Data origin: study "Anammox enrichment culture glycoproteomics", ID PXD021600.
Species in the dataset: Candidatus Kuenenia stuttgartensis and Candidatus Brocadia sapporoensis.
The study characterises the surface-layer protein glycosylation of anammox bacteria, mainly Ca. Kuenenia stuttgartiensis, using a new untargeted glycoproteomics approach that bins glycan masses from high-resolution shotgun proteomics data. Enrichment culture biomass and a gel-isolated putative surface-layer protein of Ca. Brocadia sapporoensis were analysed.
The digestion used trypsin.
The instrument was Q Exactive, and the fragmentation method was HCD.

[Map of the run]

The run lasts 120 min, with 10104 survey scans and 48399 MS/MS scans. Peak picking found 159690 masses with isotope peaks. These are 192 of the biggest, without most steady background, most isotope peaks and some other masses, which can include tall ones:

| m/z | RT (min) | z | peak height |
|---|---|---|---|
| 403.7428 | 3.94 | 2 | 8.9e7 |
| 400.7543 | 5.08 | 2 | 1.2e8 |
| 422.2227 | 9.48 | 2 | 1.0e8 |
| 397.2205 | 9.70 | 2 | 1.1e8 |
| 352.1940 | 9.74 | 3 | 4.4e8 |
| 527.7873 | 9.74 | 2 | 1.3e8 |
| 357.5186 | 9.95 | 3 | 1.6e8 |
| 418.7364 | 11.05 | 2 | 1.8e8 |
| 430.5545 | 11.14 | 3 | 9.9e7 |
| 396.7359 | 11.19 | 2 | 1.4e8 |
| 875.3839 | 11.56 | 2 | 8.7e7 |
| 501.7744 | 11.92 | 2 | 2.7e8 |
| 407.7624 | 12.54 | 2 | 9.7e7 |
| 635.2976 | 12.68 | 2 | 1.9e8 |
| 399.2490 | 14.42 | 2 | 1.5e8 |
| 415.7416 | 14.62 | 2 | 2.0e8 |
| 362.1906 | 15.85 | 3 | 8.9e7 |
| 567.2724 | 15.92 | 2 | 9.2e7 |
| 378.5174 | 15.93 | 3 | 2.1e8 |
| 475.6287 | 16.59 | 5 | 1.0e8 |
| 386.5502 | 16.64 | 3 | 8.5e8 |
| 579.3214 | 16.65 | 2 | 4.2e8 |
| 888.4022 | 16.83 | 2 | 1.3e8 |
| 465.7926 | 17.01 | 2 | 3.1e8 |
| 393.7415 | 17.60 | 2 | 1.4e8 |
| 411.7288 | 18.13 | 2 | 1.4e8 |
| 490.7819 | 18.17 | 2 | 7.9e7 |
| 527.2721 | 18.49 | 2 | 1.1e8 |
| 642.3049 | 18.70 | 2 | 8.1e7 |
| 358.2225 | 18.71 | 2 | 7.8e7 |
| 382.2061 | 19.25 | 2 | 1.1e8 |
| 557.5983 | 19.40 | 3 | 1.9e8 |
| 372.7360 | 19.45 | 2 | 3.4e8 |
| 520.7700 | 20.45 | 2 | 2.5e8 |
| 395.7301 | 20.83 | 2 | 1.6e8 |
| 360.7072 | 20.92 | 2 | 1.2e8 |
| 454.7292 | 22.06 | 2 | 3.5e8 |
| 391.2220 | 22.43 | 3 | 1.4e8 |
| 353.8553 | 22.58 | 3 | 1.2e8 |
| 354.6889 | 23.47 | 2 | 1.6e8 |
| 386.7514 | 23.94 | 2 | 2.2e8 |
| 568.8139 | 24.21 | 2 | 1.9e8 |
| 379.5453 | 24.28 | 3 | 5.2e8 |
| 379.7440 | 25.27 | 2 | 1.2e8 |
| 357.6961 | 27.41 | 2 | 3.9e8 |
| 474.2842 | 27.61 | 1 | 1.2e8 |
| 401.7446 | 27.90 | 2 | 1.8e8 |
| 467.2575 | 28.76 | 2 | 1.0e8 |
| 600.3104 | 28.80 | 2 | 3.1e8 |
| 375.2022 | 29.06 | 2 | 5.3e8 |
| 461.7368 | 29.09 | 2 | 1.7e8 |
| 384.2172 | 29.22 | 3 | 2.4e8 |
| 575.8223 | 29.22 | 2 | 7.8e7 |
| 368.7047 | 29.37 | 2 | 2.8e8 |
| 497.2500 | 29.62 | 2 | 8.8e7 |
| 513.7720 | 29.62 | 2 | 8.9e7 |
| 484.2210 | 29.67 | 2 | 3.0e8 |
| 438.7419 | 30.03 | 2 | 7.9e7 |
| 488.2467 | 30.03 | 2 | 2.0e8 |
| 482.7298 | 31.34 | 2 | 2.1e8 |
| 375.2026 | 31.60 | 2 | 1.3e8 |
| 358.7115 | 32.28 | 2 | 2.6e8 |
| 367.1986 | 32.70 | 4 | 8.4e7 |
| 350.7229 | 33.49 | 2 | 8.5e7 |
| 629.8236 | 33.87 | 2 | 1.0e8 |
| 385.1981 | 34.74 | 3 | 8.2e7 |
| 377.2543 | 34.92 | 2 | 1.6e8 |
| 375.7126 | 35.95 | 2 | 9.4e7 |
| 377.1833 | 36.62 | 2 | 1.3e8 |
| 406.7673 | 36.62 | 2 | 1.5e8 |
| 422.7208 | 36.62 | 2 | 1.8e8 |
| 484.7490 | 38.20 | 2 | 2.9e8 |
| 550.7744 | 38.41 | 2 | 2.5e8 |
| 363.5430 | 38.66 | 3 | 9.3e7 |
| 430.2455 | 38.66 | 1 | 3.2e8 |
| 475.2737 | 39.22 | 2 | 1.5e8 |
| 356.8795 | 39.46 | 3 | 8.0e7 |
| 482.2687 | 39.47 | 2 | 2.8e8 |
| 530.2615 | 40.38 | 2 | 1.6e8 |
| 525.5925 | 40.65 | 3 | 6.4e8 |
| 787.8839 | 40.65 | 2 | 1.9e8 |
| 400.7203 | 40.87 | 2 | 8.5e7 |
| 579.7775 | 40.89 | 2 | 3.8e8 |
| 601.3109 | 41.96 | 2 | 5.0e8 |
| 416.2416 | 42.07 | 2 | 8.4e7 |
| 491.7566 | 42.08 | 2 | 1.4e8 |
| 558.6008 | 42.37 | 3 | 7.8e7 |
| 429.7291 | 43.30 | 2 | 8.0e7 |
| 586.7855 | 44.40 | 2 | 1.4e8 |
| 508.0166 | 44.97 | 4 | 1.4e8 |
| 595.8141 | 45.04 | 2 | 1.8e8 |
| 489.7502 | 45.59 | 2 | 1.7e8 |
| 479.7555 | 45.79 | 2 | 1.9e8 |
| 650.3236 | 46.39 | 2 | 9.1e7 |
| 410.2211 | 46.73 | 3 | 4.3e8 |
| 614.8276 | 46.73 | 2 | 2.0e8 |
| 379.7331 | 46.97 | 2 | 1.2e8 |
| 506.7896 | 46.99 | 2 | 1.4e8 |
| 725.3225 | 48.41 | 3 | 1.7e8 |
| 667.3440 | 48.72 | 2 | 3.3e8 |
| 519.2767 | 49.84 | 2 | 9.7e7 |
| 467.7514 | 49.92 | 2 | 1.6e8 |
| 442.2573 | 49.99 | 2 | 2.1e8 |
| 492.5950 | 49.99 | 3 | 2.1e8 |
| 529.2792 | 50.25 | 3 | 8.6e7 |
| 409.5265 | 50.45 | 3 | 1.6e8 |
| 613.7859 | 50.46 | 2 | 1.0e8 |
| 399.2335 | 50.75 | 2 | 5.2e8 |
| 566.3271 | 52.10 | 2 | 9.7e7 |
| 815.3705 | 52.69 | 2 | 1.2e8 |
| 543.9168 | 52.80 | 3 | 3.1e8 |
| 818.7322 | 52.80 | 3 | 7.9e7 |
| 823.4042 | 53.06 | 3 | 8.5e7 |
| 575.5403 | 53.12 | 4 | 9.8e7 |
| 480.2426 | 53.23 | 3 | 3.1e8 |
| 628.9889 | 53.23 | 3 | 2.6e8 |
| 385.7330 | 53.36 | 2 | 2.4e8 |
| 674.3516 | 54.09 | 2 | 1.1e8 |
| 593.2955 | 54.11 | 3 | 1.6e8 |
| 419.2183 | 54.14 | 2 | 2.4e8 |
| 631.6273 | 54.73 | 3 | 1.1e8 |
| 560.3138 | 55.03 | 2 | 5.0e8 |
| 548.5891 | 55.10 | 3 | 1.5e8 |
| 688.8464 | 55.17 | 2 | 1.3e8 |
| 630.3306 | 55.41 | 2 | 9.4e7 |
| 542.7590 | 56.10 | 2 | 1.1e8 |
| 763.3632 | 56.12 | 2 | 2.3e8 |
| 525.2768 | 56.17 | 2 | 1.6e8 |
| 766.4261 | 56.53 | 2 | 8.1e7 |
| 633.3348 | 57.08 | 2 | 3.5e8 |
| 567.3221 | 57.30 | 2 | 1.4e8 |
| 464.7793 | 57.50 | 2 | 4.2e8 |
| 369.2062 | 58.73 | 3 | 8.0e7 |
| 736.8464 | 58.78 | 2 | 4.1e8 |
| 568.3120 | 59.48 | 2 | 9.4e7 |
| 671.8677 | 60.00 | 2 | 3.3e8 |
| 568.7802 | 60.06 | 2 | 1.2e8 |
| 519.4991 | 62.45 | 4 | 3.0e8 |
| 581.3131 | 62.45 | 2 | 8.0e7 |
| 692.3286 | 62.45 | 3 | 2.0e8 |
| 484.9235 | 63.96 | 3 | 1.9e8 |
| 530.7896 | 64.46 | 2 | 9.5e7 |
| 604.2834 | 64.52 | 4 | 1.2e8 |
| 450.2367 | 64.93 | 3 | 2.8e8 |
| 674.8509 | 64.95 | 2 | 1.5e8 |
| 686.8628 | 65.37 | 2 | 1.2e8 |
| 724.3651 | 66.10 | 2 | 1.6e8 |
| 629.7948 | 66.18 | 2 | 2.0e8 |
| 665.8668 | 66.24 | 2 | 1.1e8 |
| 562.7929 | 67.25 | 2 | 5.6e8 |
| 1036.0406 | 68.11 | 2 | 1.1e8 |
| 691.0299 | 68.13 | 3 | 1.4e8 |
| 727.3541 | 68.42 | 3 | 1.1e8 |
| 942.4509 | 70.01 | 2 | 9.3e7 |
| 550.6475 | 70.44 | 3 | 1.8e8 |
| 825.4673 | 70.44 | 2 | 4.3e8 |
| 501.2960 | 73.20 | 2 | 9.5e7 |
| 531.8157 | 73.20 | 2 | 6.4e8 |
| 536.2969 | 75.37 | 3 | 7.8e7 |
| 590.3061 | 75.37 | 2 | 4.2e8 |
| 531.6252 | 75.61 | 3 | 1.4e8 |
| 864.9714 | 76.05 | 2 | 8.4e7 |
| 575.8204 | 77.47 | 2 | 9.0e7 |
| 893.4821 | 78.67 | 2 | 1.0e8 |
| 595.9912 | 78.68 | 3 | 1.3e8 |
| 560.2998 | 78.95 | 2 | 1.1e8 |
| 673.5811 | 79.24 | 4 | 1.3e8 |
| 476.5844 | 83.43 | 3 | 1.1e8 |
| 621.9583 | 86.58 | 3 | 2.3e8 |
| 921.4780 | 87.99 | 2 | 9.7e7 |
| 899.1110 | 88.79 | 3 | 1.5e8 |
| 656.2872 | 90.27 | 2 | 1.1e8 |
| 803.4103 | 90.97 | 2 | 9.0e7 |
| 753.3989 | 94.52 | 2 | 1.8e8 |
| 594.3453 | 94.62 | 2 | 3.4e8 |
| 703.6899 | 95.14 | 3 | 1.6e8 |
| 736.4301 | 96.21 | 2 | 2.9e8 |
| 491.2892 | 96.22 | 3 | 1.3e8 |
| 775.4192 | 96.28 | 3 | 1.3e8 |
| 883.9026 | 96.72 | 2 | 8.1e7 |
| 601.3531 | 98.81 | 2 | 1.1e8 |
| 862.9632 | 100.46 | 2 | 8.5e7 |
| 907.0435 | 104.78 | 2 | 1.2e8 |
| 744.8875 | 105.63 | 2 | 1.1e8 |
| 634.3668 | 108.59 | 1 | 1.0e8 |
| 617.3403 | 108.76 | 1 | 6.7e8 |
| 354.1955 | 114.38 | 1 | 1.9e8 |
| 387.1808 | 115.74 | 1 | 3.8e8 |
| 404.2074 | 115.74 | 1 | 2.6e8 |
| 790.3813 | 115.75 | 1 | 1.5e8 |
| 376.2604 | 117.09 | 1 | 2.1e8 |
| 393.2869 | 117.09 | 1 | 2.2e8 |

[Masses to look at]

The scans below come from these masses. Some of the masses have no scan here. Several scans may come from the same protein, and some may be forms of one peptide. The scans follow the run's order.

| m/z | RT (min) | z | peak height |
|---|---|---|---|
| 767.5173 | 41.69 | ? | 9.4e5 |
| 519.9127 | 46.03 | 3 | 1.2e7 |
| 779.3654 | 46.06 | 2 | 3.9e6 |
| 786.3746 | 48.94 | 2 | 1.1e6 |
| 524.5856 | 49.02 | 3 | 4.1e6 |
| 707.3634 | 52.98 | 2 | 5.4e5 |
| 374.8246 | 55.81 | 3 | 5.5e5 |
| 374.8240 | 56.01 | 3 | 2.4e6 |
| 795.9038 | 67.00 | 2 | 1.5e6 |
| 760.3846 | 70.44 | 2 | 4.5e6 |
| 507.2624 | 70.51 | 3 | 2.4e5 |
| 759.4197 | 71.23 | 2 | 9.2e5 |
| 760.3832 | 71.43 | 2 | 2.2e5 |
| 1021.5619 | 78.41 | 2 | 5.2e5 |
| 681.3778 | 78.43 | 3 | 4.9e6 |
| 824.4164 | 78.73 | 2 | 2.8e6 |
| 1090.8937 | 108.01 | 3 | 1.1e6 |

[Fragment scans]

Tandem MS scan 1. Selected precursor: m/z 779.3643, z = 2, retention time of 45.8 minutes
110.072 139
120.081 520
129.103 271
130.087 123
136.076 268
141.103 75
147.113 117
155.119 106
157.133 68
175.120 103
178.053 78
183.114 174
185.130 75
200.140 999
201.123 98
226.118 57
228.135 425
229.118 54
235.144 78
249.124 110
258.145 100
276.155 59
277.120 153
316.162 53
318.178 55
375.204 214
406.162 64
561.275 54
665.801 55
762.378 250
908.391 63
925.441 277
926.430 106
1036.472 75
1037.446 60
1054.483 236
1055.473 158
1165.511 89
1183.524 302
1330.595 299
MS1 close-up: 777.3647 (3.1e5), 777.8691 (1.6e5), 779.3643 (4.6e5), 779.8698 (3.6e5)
Best candidate: NLFEEYGGRSEEK - firm
Source protein: Putative PQQ biosynthesis protein C (pqqC, Q1PYI1, Kuenenia stuttgartiensis)
Fragment assignments: 147.11 y1 | 276.16 y2 | 762.38 y7 | 925.44 y8 | 1054.48 y9 | 1183.52 y10 | 1330.60 y11 | 665.80 y11^2 | 228.14 b2 | 375.20 b3 | 129.10 y1-H2O | 130.09 y1-NH3 | 258.15 y2-H2O | 1036.47 y9-H2O | 1165.51 y10-H2O | 200.14 a2 | 249.12 FE-CO internal | 277.12 FE internal | 406.16 FEE internal | 120.08 immonium F | 136.08 immonium Y

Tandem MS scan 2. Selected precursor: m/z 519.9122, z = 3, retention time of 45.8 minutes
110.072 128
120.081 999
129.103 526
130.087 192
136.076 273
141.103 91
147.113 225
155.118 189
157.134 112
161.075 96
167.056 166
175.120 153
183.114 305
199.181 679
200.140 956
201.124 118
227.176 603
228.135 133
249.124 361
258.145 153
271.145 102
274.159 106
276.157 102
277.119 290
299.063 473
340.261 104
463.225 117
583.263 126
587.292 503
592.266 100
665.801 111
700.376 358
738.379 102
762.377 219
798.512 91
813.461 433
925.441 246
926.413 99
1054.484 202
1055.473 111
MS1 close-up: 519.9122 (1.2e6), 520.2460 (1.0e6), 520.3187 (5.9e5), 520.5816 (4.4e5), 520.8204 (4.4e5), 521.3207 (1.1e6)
Same neutral mass as scan 1, at another charge and at about the same time. Shared peaks include scan 1's b2, y1, y2, y7, y8, y9 and y11^2.
Best candidate: NLFEEYGGRSEEK - firm
Source protein: Putative PQQ biosynthesis protein C (pqqC, Q1PYI1, Kuenenia stuttgartiensis)
Fragment assignments: 147.11 y1 | 276.16 y2 | 762.38 y7 | 925.44 y8 | 463.23 y8^2 | 1054.48 y9 | 592.27 y10^2 | 665.80 y11^2 | 228.14 b2 | 129.10 y1-H2O | 130.09 y1-NH3 | 258.15 y2-H2O | 583.26 y10-H2O^2 | 200.14 a2 | 120.08 immonium F | 136.08 immonium Y

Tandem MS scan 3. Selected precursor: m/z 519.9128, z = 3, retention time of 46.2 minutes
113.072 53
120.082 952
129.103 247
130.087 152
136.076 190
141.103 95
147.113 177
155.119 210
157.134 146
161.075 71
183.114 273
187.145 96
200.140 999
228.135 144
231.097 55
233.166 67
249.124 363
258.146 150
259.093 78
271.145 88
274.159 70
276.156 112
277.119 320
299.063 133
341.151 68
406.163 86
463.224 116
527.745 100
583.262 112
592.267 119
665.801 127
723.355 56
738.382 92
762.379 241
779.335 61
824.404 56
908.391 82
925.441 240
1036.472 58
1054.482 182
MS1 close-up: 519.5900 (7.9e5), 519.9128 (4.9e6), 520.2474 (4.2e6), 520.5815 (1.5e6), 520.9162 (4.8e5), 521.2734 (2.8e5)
Same precursor as scan 2 and at about the same time. Recurring here: scan 2's y1, y2, y7, y8, y8^2, y9, y10^2 and y11^2.
Best candidate: NLFEEYGGRSEEK - firm
Source protein: Putative PQQ biosynthesis protein C (pqqC, Q1PYI1, Kuenenia stuttgartiensis)
Fragment assignments: 147.11 y1 | 276.16 y2 | 762.38 y7 | 925.44 y8 | 463.22 y8^2 | 1054.48 y9 | 527.75 y9^2 | 592.27 y10^2 | 665.80 y11^2 | 228.14 b2 | 129.10 y1-H2O | 130.09 y1-NH3 | 258.15 y2-H2O | 1036.47 y9-H2O | 583.26 y10-H2O^2 | 200.14 a2 | 231.10 EE-CO internal | 249.12 FE-CO internal | 259.09 EE internal | 277.12 FE internal | 406.16 FEE internal | 120.08 immonium F | 136.08 immonium Y

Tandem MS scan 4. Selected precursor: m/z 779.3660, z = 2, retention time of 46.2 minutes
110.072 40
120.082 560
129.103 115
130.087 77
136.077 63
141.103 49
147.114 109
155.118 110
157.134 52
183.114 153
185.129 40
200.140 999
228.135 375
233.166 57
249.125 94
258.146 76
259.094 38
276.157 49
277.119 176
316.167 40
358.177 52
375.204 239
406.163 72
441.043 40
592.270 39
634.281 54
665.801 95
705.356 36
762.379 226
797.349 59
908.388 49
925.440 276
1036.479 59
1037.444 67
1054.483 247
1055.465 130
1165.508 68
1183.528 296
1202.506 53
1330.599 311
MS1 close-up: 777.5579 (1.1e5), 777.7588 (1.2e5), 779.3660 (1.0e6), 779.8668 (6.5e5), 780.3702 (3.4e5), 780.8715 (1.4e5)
Same neutral mass as scan 3, at another charge and at about the same time. Shared peaks include that scan's b2, y1, y2, y7, y8, y9, y10^2 and y11^2.
Best candidate: NLFEEYGGRSEEK - firm
Source protein: Putative PQQ biosynthesis protein C (pqqC, Q1PYI1, Kuenenia stuttgartiensis)
Fragment assignments: 147.11 y1 | 276.16 y2 | 705.36 y6 | 762.38 y7 | 925.44 y8 | 1054.48 y9 | 1183.53 y10 | 592.27 y10^2 | 1330.60 y11 | 665.80 y11^2 | 228.14 b2 | 375.20 b3 | 129.10 y1-H2O | 130.09 y1-NH3 | 258.15 y2-H2O | 1036.48 y9-H2O | 1165.51 y10-H2O | 358.18 b3-NH3 | 200.14 a2 | 249.13 FE-CO internal | 259.09 EE internal | 277.12 FE internal | 406.16 FEE internal | 120.08 immonium F | 136.08 immonium Y

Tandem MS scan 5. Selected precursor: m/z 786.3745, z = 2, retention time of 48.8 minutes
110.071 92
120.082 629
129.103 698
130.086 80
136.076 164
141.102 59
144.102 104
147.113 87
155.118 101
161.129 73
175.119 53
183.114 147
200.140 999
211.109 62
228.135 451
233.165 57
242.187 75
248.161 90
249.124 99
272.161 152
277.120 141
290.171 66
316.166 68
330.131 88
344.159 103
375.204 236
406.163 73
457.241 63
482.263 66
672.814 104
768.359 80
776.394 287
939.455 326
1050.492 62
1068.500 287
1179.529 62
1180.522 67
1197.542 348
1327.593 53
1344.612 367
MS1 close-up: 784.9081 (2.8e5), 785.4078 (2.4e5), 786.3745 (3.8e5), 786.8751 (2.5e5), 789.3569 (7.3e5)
Compared with scan 4, the neutral mass is about 14.02 Da heavier. Recurring here: that scan's b2, b3 and y1. Shifted by that mass: scan 4's y2 to 290.17, y7 to 776.39, y8 to 939.46, y9 to 1068.50, y10 to 1197.54.
Best candidate: NLFEEYGGRSEE[+14.0157]K - good
Source protein: Putative PQQ biosynthesis protein C (pqqC, Q1PYI1, Kuenenia stuttgartiensis)
Fragment assignments: 147.11 y1 | 290.17 y2 | 776.39 y7 | 939.46 y8 | 1068.50 y9 | 1197.54 y10 | 1344.61 y11 | 672.81 y11^2 | 228.14 b2 | 375.20 b3 | 129.10 y1-H2O | 130.09 y1-NH3 | 272.16 y2-H2O | 1050.49 y9-H2O | 1179.53 y10-H2O | 1180.52 y10-NH3 | 1327.59 y11-NH3 | 211.11 b2-NH3 | 200.14 a2 | 249.12 FE-CO internal | 277.12 FE internal | 406.16 FEE internal | 120.08 immonium F | 136.08 immonium Y

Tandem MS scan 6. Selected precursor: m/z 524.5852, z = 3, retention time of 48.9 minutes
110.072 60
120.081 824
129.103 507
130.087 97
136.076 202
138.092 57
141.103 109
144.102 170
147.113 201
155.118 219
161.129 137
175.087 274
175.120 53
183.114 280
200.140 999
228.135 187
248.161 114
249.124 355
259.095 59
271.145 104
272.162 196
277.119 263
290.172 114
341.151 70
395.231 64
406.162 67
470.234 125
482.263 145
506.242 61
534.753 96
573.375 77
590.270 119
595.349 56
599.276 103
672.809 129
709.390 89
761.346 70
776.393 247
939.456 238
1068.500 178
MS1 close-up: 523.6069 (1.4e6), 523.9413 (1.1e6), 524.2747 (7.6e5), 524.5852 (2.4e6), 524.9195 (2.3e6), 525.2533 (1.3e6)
Same neutral mass as scan 5, in a different charge state and at about the same time. Shared peaks include scan 5's b2, y1, y2, y7, y8, y9 and y11^2.
Best candidate: NLFEEYGGRSEE[+14.0157]K - good
Source protein: Putative PQQ biosynthesis protein C (pqqC, Q1PYI1, Kuenenia stuttgartiensis)
Fragment assignments: 147.11 y1 | 290.17 y2 | 776.39 y7 | 939.46 y8 | 470.23 y8^2 | 1068.50 y9 | 534.75 y9^2 | 599.28 y10^2 | 672.81 y11^2 | 228.14 b2 | 129.10 y1-H2O | 130.09 y1-NH3 | 272.16 y2-H2O | 590.27 y10-H2O^2 | 200.14 a2 | 249.12 FE-CO internal | 259.10 EE internal | 277.12 FE internal | 406.16 FEE internal | 120.08 immonium F | 136.08 immonium Y

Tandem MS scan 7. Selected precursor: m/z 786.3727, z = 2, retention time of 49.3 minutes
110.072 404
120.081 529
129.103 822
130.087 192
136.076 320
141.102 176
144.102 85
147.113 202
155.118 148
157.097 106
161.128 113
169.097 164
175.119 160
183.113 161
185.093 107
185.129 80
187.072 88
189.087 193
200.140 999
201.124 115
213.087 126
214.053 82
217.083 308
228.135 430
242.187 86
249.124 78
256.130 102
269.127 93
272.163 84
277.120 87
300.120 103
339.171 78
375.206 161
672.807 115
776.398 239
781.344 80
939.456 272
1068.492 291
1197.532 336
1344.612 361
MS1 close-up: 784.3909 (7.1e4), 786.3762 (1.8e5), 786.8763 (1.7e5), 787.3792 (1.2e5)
The same neutral mass as scan 6, at another charge and at about the same time. The peaks in common include that scan's b2, y1, y7, y8, y9 and y11^2.
Best candidate: NLFEEYGGRSEE[+14.0157]K - fair; else NLFEEYGGR[+14.0157]SEEK - speculative
The fragments leave the site open.
Source protein: Putative PQQ biosynthesis protein C (pqqC, Q1PYI1, Kuenenia stuttgartiensis)
Fragment assignments, taking the likeliest candidate: 147.11 y1 | 776.40 y7 | 939.46 y8 | 1068.49 y9 | 1197.53 y10 | 1344.61 y11 | 672.81 y11^2 | 228.14 b2 | 375.21 b3 | 129.10 y1-H2O | 130.09 y1-NH3 | 272.16 y2-H2O | 200.14 a2 | 189.09 SE-CO internal | 217.08 SE internal | 249.12 FE-CO internal | 277.12 FE internal | 120.08 immonium F | 136.08 immonium Y

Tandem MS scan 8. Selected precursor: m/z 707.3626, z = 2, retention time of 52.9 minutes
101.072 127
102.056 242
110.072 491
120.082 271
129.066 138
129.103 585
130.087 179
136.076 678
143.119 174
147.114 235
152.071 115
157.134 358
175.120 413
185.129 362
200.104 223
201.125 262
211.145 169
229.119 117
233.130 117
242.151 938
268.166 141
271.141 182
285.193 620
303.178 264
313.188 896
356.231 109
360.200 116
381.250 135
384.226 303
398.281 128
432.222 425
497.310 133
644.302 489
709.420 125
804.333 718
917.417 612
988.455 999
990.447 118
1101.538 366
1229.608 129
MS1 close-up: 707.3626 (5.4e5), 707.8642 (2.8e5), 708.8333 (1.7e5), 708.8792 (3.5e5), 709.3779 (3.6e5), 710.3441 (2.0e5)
Best candidate: LAGAIAIC[+57.0215]PDEAGR - firm
Source protein: Putative PQQ biosynthesis protein C (pqqC, Q1PYI1, Kuenenia stuttgartiensis)
Fragment assignments: 175.12 y1 | 303.18 y3 | 432.22 y4 | 644.30 y6 | 804.33 y7 | 917.42 y8 | 988.46 y9 | 1101.54 y10 | 1229.61 y12 | 185.13 b2 | 242.15 b3 | 313.19 b4 | 497.31 b6 | 157.13 a2 | 285.19 a4 | 101.07 AG-CO internal | 129.07 AG internal | 200.10 AGA internal | 102.06 immonium E

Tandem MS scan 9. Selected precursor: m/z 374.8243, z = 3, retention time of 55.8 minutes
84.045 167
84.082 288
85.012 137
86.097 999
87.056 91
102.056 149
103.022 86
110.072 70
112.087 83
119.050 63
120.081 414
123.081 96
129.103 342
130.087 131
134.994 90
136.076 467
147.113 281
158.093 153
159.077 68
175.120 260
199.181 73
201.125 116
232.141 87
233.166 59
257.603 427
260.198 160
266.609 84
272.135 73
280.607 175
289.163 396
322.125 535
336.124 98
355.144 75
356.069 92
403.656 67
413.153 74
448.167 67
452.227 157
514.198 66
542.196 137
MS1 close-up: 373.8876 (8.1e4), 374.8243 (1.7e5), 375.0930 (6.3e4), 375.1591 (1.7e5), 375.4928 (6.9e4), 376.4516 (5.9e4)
Best candidate: NLFEEYGGR with a calcium ion in place of two protons (+37.947 Da) (unlocalised) - good
Source protein: Putative PQQ biosynthesis protein C (pqqC, Q1PYI1, Kuenenia stuttgartiensis)
Fragment assignments: 175.12 y1 | 232.14 y2 | 289.16 y3 | 452.23 y4 | 448.17 y7^2 | 542.20 b4 | 158.09 y1-NH3 | 272.14 y3-NH3 | 87.06 a1 | 514.20 a4 | 84.05 immonium E-H2O | 86.10 immonium L/I | 102.06 immonium E | 112.09 immonium R-NH3 | 120.08 immonium F | 136.08 immonium Y

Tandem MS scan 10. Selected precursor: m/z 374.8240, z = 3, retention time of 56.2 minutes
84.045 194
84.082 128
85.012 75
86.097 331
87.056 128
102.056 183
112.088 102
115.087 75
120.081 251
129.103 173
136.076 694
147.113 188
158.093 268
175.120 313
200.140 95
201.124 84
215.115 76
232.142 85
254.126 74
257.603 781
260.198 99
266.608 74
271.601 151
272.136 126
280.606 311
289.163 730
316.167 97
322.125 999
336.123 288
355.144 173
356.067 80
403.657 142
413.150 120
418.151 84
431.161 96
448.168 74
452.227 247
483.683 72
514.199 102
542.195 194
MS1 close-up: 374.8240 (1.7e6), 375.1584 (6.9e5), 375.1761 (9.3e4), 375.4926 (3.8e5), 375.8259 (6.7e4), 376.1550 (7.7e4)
Same precursor as scan 9 and at about the same time. Shared peaks include scan 9's b4, y1, y2, y3, y4 and y7^2.
Best candidate: NLFEEYGGR with a calcium ion in place of two protons (+37.947 Da) (unlocalised) - good
Source protein: Putative PQQ biosynthesis protein C (pqqC, Q1PYI1, Kuenenia stuttgartiensis)
Fragment assignments: 175.12 y1 | 232.14 y2 | 289.16 y3 | 452.23 y4 | 448.17 y7^2 | 542.20 b4 | 158.09 y1-NH3 | 215.12 y2-NH3 | 272.14 y3-NH3 | 87.06 a1 | 200.14 a2 | 514.20 a4 | 84.05 immonium E-H2O | 86.10 immonium L/I | 102.06 immonium E | 112.09 immonium R-NH3 | 120.08 immonium F | 136.08 immonium Y

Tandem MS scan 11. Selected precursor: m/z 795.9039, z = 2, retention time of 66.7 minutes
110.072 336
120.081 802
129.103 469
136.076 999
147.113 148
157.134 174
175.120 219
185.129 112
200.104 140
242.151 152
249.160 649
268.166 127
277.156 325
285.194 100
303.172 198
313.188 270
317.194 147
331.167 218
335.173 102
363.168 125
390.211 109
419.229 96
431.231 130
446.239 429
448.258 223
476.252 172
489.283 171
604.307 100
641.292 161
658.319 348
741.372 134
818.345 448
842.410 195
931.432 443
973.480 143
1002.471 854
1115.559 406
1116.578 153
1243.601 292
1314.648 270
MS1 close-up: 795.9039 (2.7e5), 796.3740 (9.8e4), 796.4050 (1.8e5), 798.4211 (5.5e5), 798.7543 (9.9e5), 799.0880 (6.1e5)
Best candidate: YLAGAIAIC[+57.0215]PDE[+14.0157]AGR - fair; else YLAGAIAIC[+57.0215]PDEAGR[+14.0157] - speculative
The fragments leave the site open.
Source protein: Putative PQQ biosynthesis protein C (pqqC, Q1PYI1, Kuenenia stuttgartiensis), if the peptide is right
Fragment assignments, taking the likeliest candidate: 175.12 y1 | 446.24 y4 | 658.32 y6 | 818.35 y7 | 931.43 y8 | 1002.47 y9 | 1115.56 y10 | 1243.60 y12 | 1314.65 y13 | 277.16 b2 | 476.25 b5 | 641.29 y6-NH3 | 249.16 a2 | 448.26 a5 | 157.13 LA-CO internal | 185.13 LA internal | 200.10 AGA internal | 242.15 LAG internal | 313.19 LAGA internal | 136.08 immonium Y

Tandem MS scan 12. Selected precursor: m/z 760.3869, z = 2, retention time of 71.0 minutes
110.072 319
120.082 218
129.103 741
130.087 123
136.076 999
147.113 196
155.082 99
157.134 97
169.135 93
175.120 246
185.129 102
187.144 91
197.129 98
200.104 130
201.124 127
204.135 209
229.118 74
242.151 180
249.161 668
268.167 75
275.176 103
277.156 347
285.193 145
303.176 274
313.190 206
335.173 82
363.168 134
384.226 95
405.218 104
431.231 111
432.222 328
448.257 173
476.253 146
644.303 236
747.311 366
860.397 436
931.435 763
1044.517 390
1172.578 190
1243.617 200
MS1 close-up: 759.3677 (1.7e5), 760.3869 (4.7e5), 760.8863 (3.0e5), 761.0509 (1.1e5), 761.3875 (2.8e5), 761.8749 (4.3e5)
Relative to scan 8, the neutral mass is about 106.05 Da heavier. The peaks in common include scan 8's y1, y3, y4 and y6.
Best candidate: YLAGAIAICPDEAGR - firm
Source protein: Putative PQQ biosynthesis protein C (pqqC, Q1PYI1, Kuenenia stuttgartiensis)
Fragment assignments: 175.12 y1 | 303.18 y3 | 432.22 y4 | 644.30 y6 | 747.31 y7 | 860.40 y8 | 931.44 y9 | 1044.52 y10 | 1172.58 y12 | 1243.62 y13 | 277.16 b2 | 405.22 b4 | 476.25 b5 | 249.16 a2 | 448.26 a5 | 157.13 LA-CO internal | 185.13 LA internal | 200.10 AGA internal | 242.15 LAG internal | 313.19 LAGA internal | 136.08 immonium Y

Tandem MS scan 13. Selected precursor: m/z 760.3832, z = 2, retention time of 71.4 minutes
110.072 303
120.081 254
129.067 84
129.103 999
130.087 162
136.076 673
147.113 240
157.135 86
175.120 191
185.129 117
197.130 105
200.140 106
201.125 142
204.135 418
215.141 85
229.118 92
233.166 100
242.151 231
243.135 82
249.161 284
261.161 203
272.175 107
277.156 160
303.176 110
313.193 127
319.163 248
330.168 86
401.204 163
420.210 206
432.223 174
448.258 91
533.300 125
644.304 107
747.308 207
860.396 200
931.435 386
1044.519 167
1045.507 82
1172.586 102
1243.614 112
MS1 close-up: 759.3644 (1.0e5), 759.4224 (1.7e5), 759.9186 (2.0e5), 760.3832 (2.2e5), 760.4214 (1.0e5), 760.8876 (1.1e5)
Same precursor as scan 12 and at about the same time. Shared peaks include that scan's y4, y6, y7, y8, y9, y10, y12 and y13.
Best candidate: YLAGAIAICPDEAGR - firm
Source protein: Putative PQQ biosynthesis protein C (pqqC, Q1PYI1, Kuenenia stuttgartiensis)
Fragment assignments: 175.12 y1 | 303.18 y3 | 432.22 y4 | 644.30 y6 | 747.31 y7 | 860.40 y8 | 931.44 y9 | 1044.52 y10 | 1172.59 y12 | 1243.61 y13 | 277.16 b2 | 249.16 a2 | 242.15 LAG internal | 136.08 immonium Y

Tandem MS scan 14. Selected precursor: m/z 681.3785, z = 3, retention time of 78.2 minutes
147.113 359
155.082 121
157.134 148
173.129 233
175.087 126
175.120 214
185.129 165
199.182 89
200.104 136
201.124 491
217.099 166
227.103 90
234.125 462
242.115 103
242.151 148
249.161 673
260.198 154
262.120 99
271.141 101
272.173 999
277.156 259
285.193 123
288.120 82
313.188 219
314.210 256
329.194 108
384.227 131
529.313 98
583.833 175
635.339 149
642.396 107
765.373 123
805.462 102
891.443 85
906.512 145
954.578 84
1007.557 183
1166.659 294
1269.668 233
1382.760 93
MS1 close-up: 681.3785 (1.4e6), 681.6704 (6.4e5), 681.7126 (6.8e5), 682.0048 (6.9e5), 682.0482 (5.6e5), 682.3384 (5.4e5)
Compared with scan 12, the neutral mass is about 522.35 Da heavier. The peaks in common include that scan's b2. Moved by the same mass: scan 12's y4 to 954.58 (y9 here), y6 to 1166.66 (y11 here), y7 to 1269.67 (y12 here), y8 to 1382.76 (y13 here).
Best candidate: YLAGAIAICPDEAGRAPLIK - good
Source protein: Putative PQQ biosynthesis protein C (pqqC, Q1PYI1, Kuenenia stuttgartiensis)
Fragment assignments: 147.11 y1 | 260.20 y2 | 954.58 y9 | 1166.66 y11 | 583.83 y11^2 | 1269.67 y12 | 635.34 y12^2 | 1382.76 y13 | 277.16 b2 | 249.16 a2 | 200.10 AGA internal | 242.15 LAG internal | 313.19 LAGA internal

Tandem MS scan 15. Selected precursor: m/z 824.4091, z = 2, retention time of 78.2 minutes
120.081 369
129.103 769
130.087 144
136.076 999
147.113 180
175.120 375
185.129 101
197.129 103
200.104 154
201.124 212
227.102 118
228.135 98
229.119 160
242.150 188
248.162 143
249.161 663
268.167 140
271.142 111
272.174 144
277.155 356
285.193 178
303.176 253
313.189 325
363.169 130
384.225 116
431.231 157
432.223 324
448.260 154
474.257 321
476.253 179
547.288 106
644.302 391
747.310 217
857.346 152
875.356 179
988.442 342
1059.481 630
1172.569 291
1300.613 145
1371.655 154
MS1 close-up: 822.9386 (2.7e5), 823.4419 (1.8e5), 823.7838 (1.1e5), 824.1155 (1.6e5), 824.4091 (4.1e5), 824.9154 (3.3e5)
Relative to scan 12, the neutral mass is about 128.04 Da heavier. Recurring here: that scan's b2 and b5. Moved by the same mass: scan 12's y7 to 875.36 (y8 here), y8 to 988.44 (y9 here), y9 to 1059.48 (y10 here), y10 to 1172.57 (y11 here), y12 to 1300.61 (y13 here).
Best candidate: YLAGAIAIC[+57.0215]PDEAGRA - good
Source protein: Putative PQQ biosynthesis protein C (pqqC, Q1PYI1, Kuenenia stuttgartiensis)
Fragment assignments: 303.18 y3 | 875.36 y8 | 988.44 y9 | 1059.48 y10 | 1172.57 y11 | 1300.61 y13 | 1371.66 y14 | 277.16 b2 | 476.25 b5 | 857.35 y8-H2O | 249.16 a2 | 185.13 LA internal | 242.15 LAG internal | 136.08 immonium Y

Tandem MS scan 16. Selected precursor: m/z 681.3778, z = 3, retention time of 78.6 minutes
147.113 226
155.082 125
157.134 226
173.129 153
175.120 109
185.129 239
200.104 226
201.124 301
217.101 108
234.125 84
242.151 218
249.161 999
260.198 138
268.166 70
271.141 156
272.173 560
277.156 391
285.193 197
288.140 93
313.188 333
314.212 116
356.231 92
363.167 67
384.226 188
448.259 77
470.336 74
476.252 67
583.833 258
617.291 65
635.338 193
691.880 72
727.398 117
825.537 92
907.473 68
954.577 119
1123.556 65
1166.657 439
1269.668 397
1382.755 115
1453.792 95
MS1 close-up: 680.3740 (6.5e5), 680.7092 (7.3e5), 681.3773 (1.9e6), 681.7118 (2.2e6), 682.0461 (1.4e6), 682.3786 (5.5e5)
Same precursor as scan 14 and at about the same time. The peaks in common include scan 14's y1, y2, y9, y11, y11^2, y12, y12^2 and y13.
Best candidate: YLAGAIAICPDEAGRAPLIK - firm
Source protein: Putative PQQ biosynthesis protein C (pqqC, Q1PYI1, Kuenenia stuttgartiensis)
Fragment assignments: 147.11 y1 | 260.20 y2 | 470.34 y4 | 825.54 y8 | 954.58 y9 | 1166.66 y11 | 583.83 y11^2 | 1269.67 y12 | 635.34 y12^2 | 1382.76 y13 | 691.88 y13^2 | 1453.79 y14 | 727.40 y14^2 | 277.16 b2 | 476.25 b5 | 249.16 a2 | 448.26 a5 | 157.13 LA-CO internal | 185.13 LA internal | 200.10 AGA internal | 217.10 IC internal | 242.15 LAG internal | 288.14 AIC internal | 313.19 LAGA internal

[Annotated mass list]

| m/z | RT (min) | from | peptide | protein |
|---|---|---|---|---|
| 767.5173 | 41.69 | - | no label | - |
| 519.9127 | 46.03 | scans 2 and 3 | NLFEEYGGRSEEK | pqqC |
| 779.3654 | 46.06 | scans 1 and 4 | NLFEEYGGRSEEK | pqqC |
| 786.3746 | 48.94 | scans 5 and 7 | NLFEEYGGRSEE[+14.0157]K | pqqC |
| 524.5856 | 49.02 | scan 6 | NLFEEYGGRSEE[+14.0157]K | pqqC |
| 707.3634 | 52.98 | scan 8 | LAGAIAIC[+57.0215]PDEAGR | pqqC |
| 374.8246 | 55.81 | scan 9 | NLFEEYGGR plus a calcium ion in place of two protons (+37.947 Da), site not determined | pqqC |
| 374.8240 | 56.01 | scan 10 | NLFEEYGGR, carrying a calcium ion in place of two protons (+37.947 Da) at an undetermined site | pqqC |
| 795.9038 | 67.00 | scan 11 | YLAGAIAIC[+57.0215]PDE[+14.0157]AGR (uncertain) | pqqC, if the peptide is right |
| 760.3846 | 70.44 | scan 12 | YLAGAIAICPDEAGR | pqqC |
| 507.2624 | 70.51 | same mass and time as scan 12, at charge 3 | YLAGAIAICPDEAGR | pqqC |
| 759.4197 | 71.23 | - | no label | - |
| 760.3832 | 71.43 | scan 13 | YLAGAIAICPDEAGR | pqqC |
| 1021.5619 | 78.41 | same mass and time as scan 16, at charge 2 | YLAGAIAICPDEAGRAPLIK | pqqC |
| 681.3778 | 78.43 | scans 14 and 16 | YLAGAIAICPDEAGRAPLIK | pqqC |
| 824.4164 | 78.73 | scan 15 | YLAGAIAIC[+57.0215]PDEAGRA | pqqC |
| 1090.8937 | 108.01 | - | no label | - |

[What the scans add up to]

- Scans 1, 2, 3, 4, 5, 6, 7, 8, 9, 10, 12, 13, 14, 15 and 16: 6 peptides of Putative PQQ biosynthesis protein C (pqqC, Q1PYI1, Kuenenia stuttgartiensis). These scans cover residues 57-89 of its 236 residues. Scan 11 may belong here too.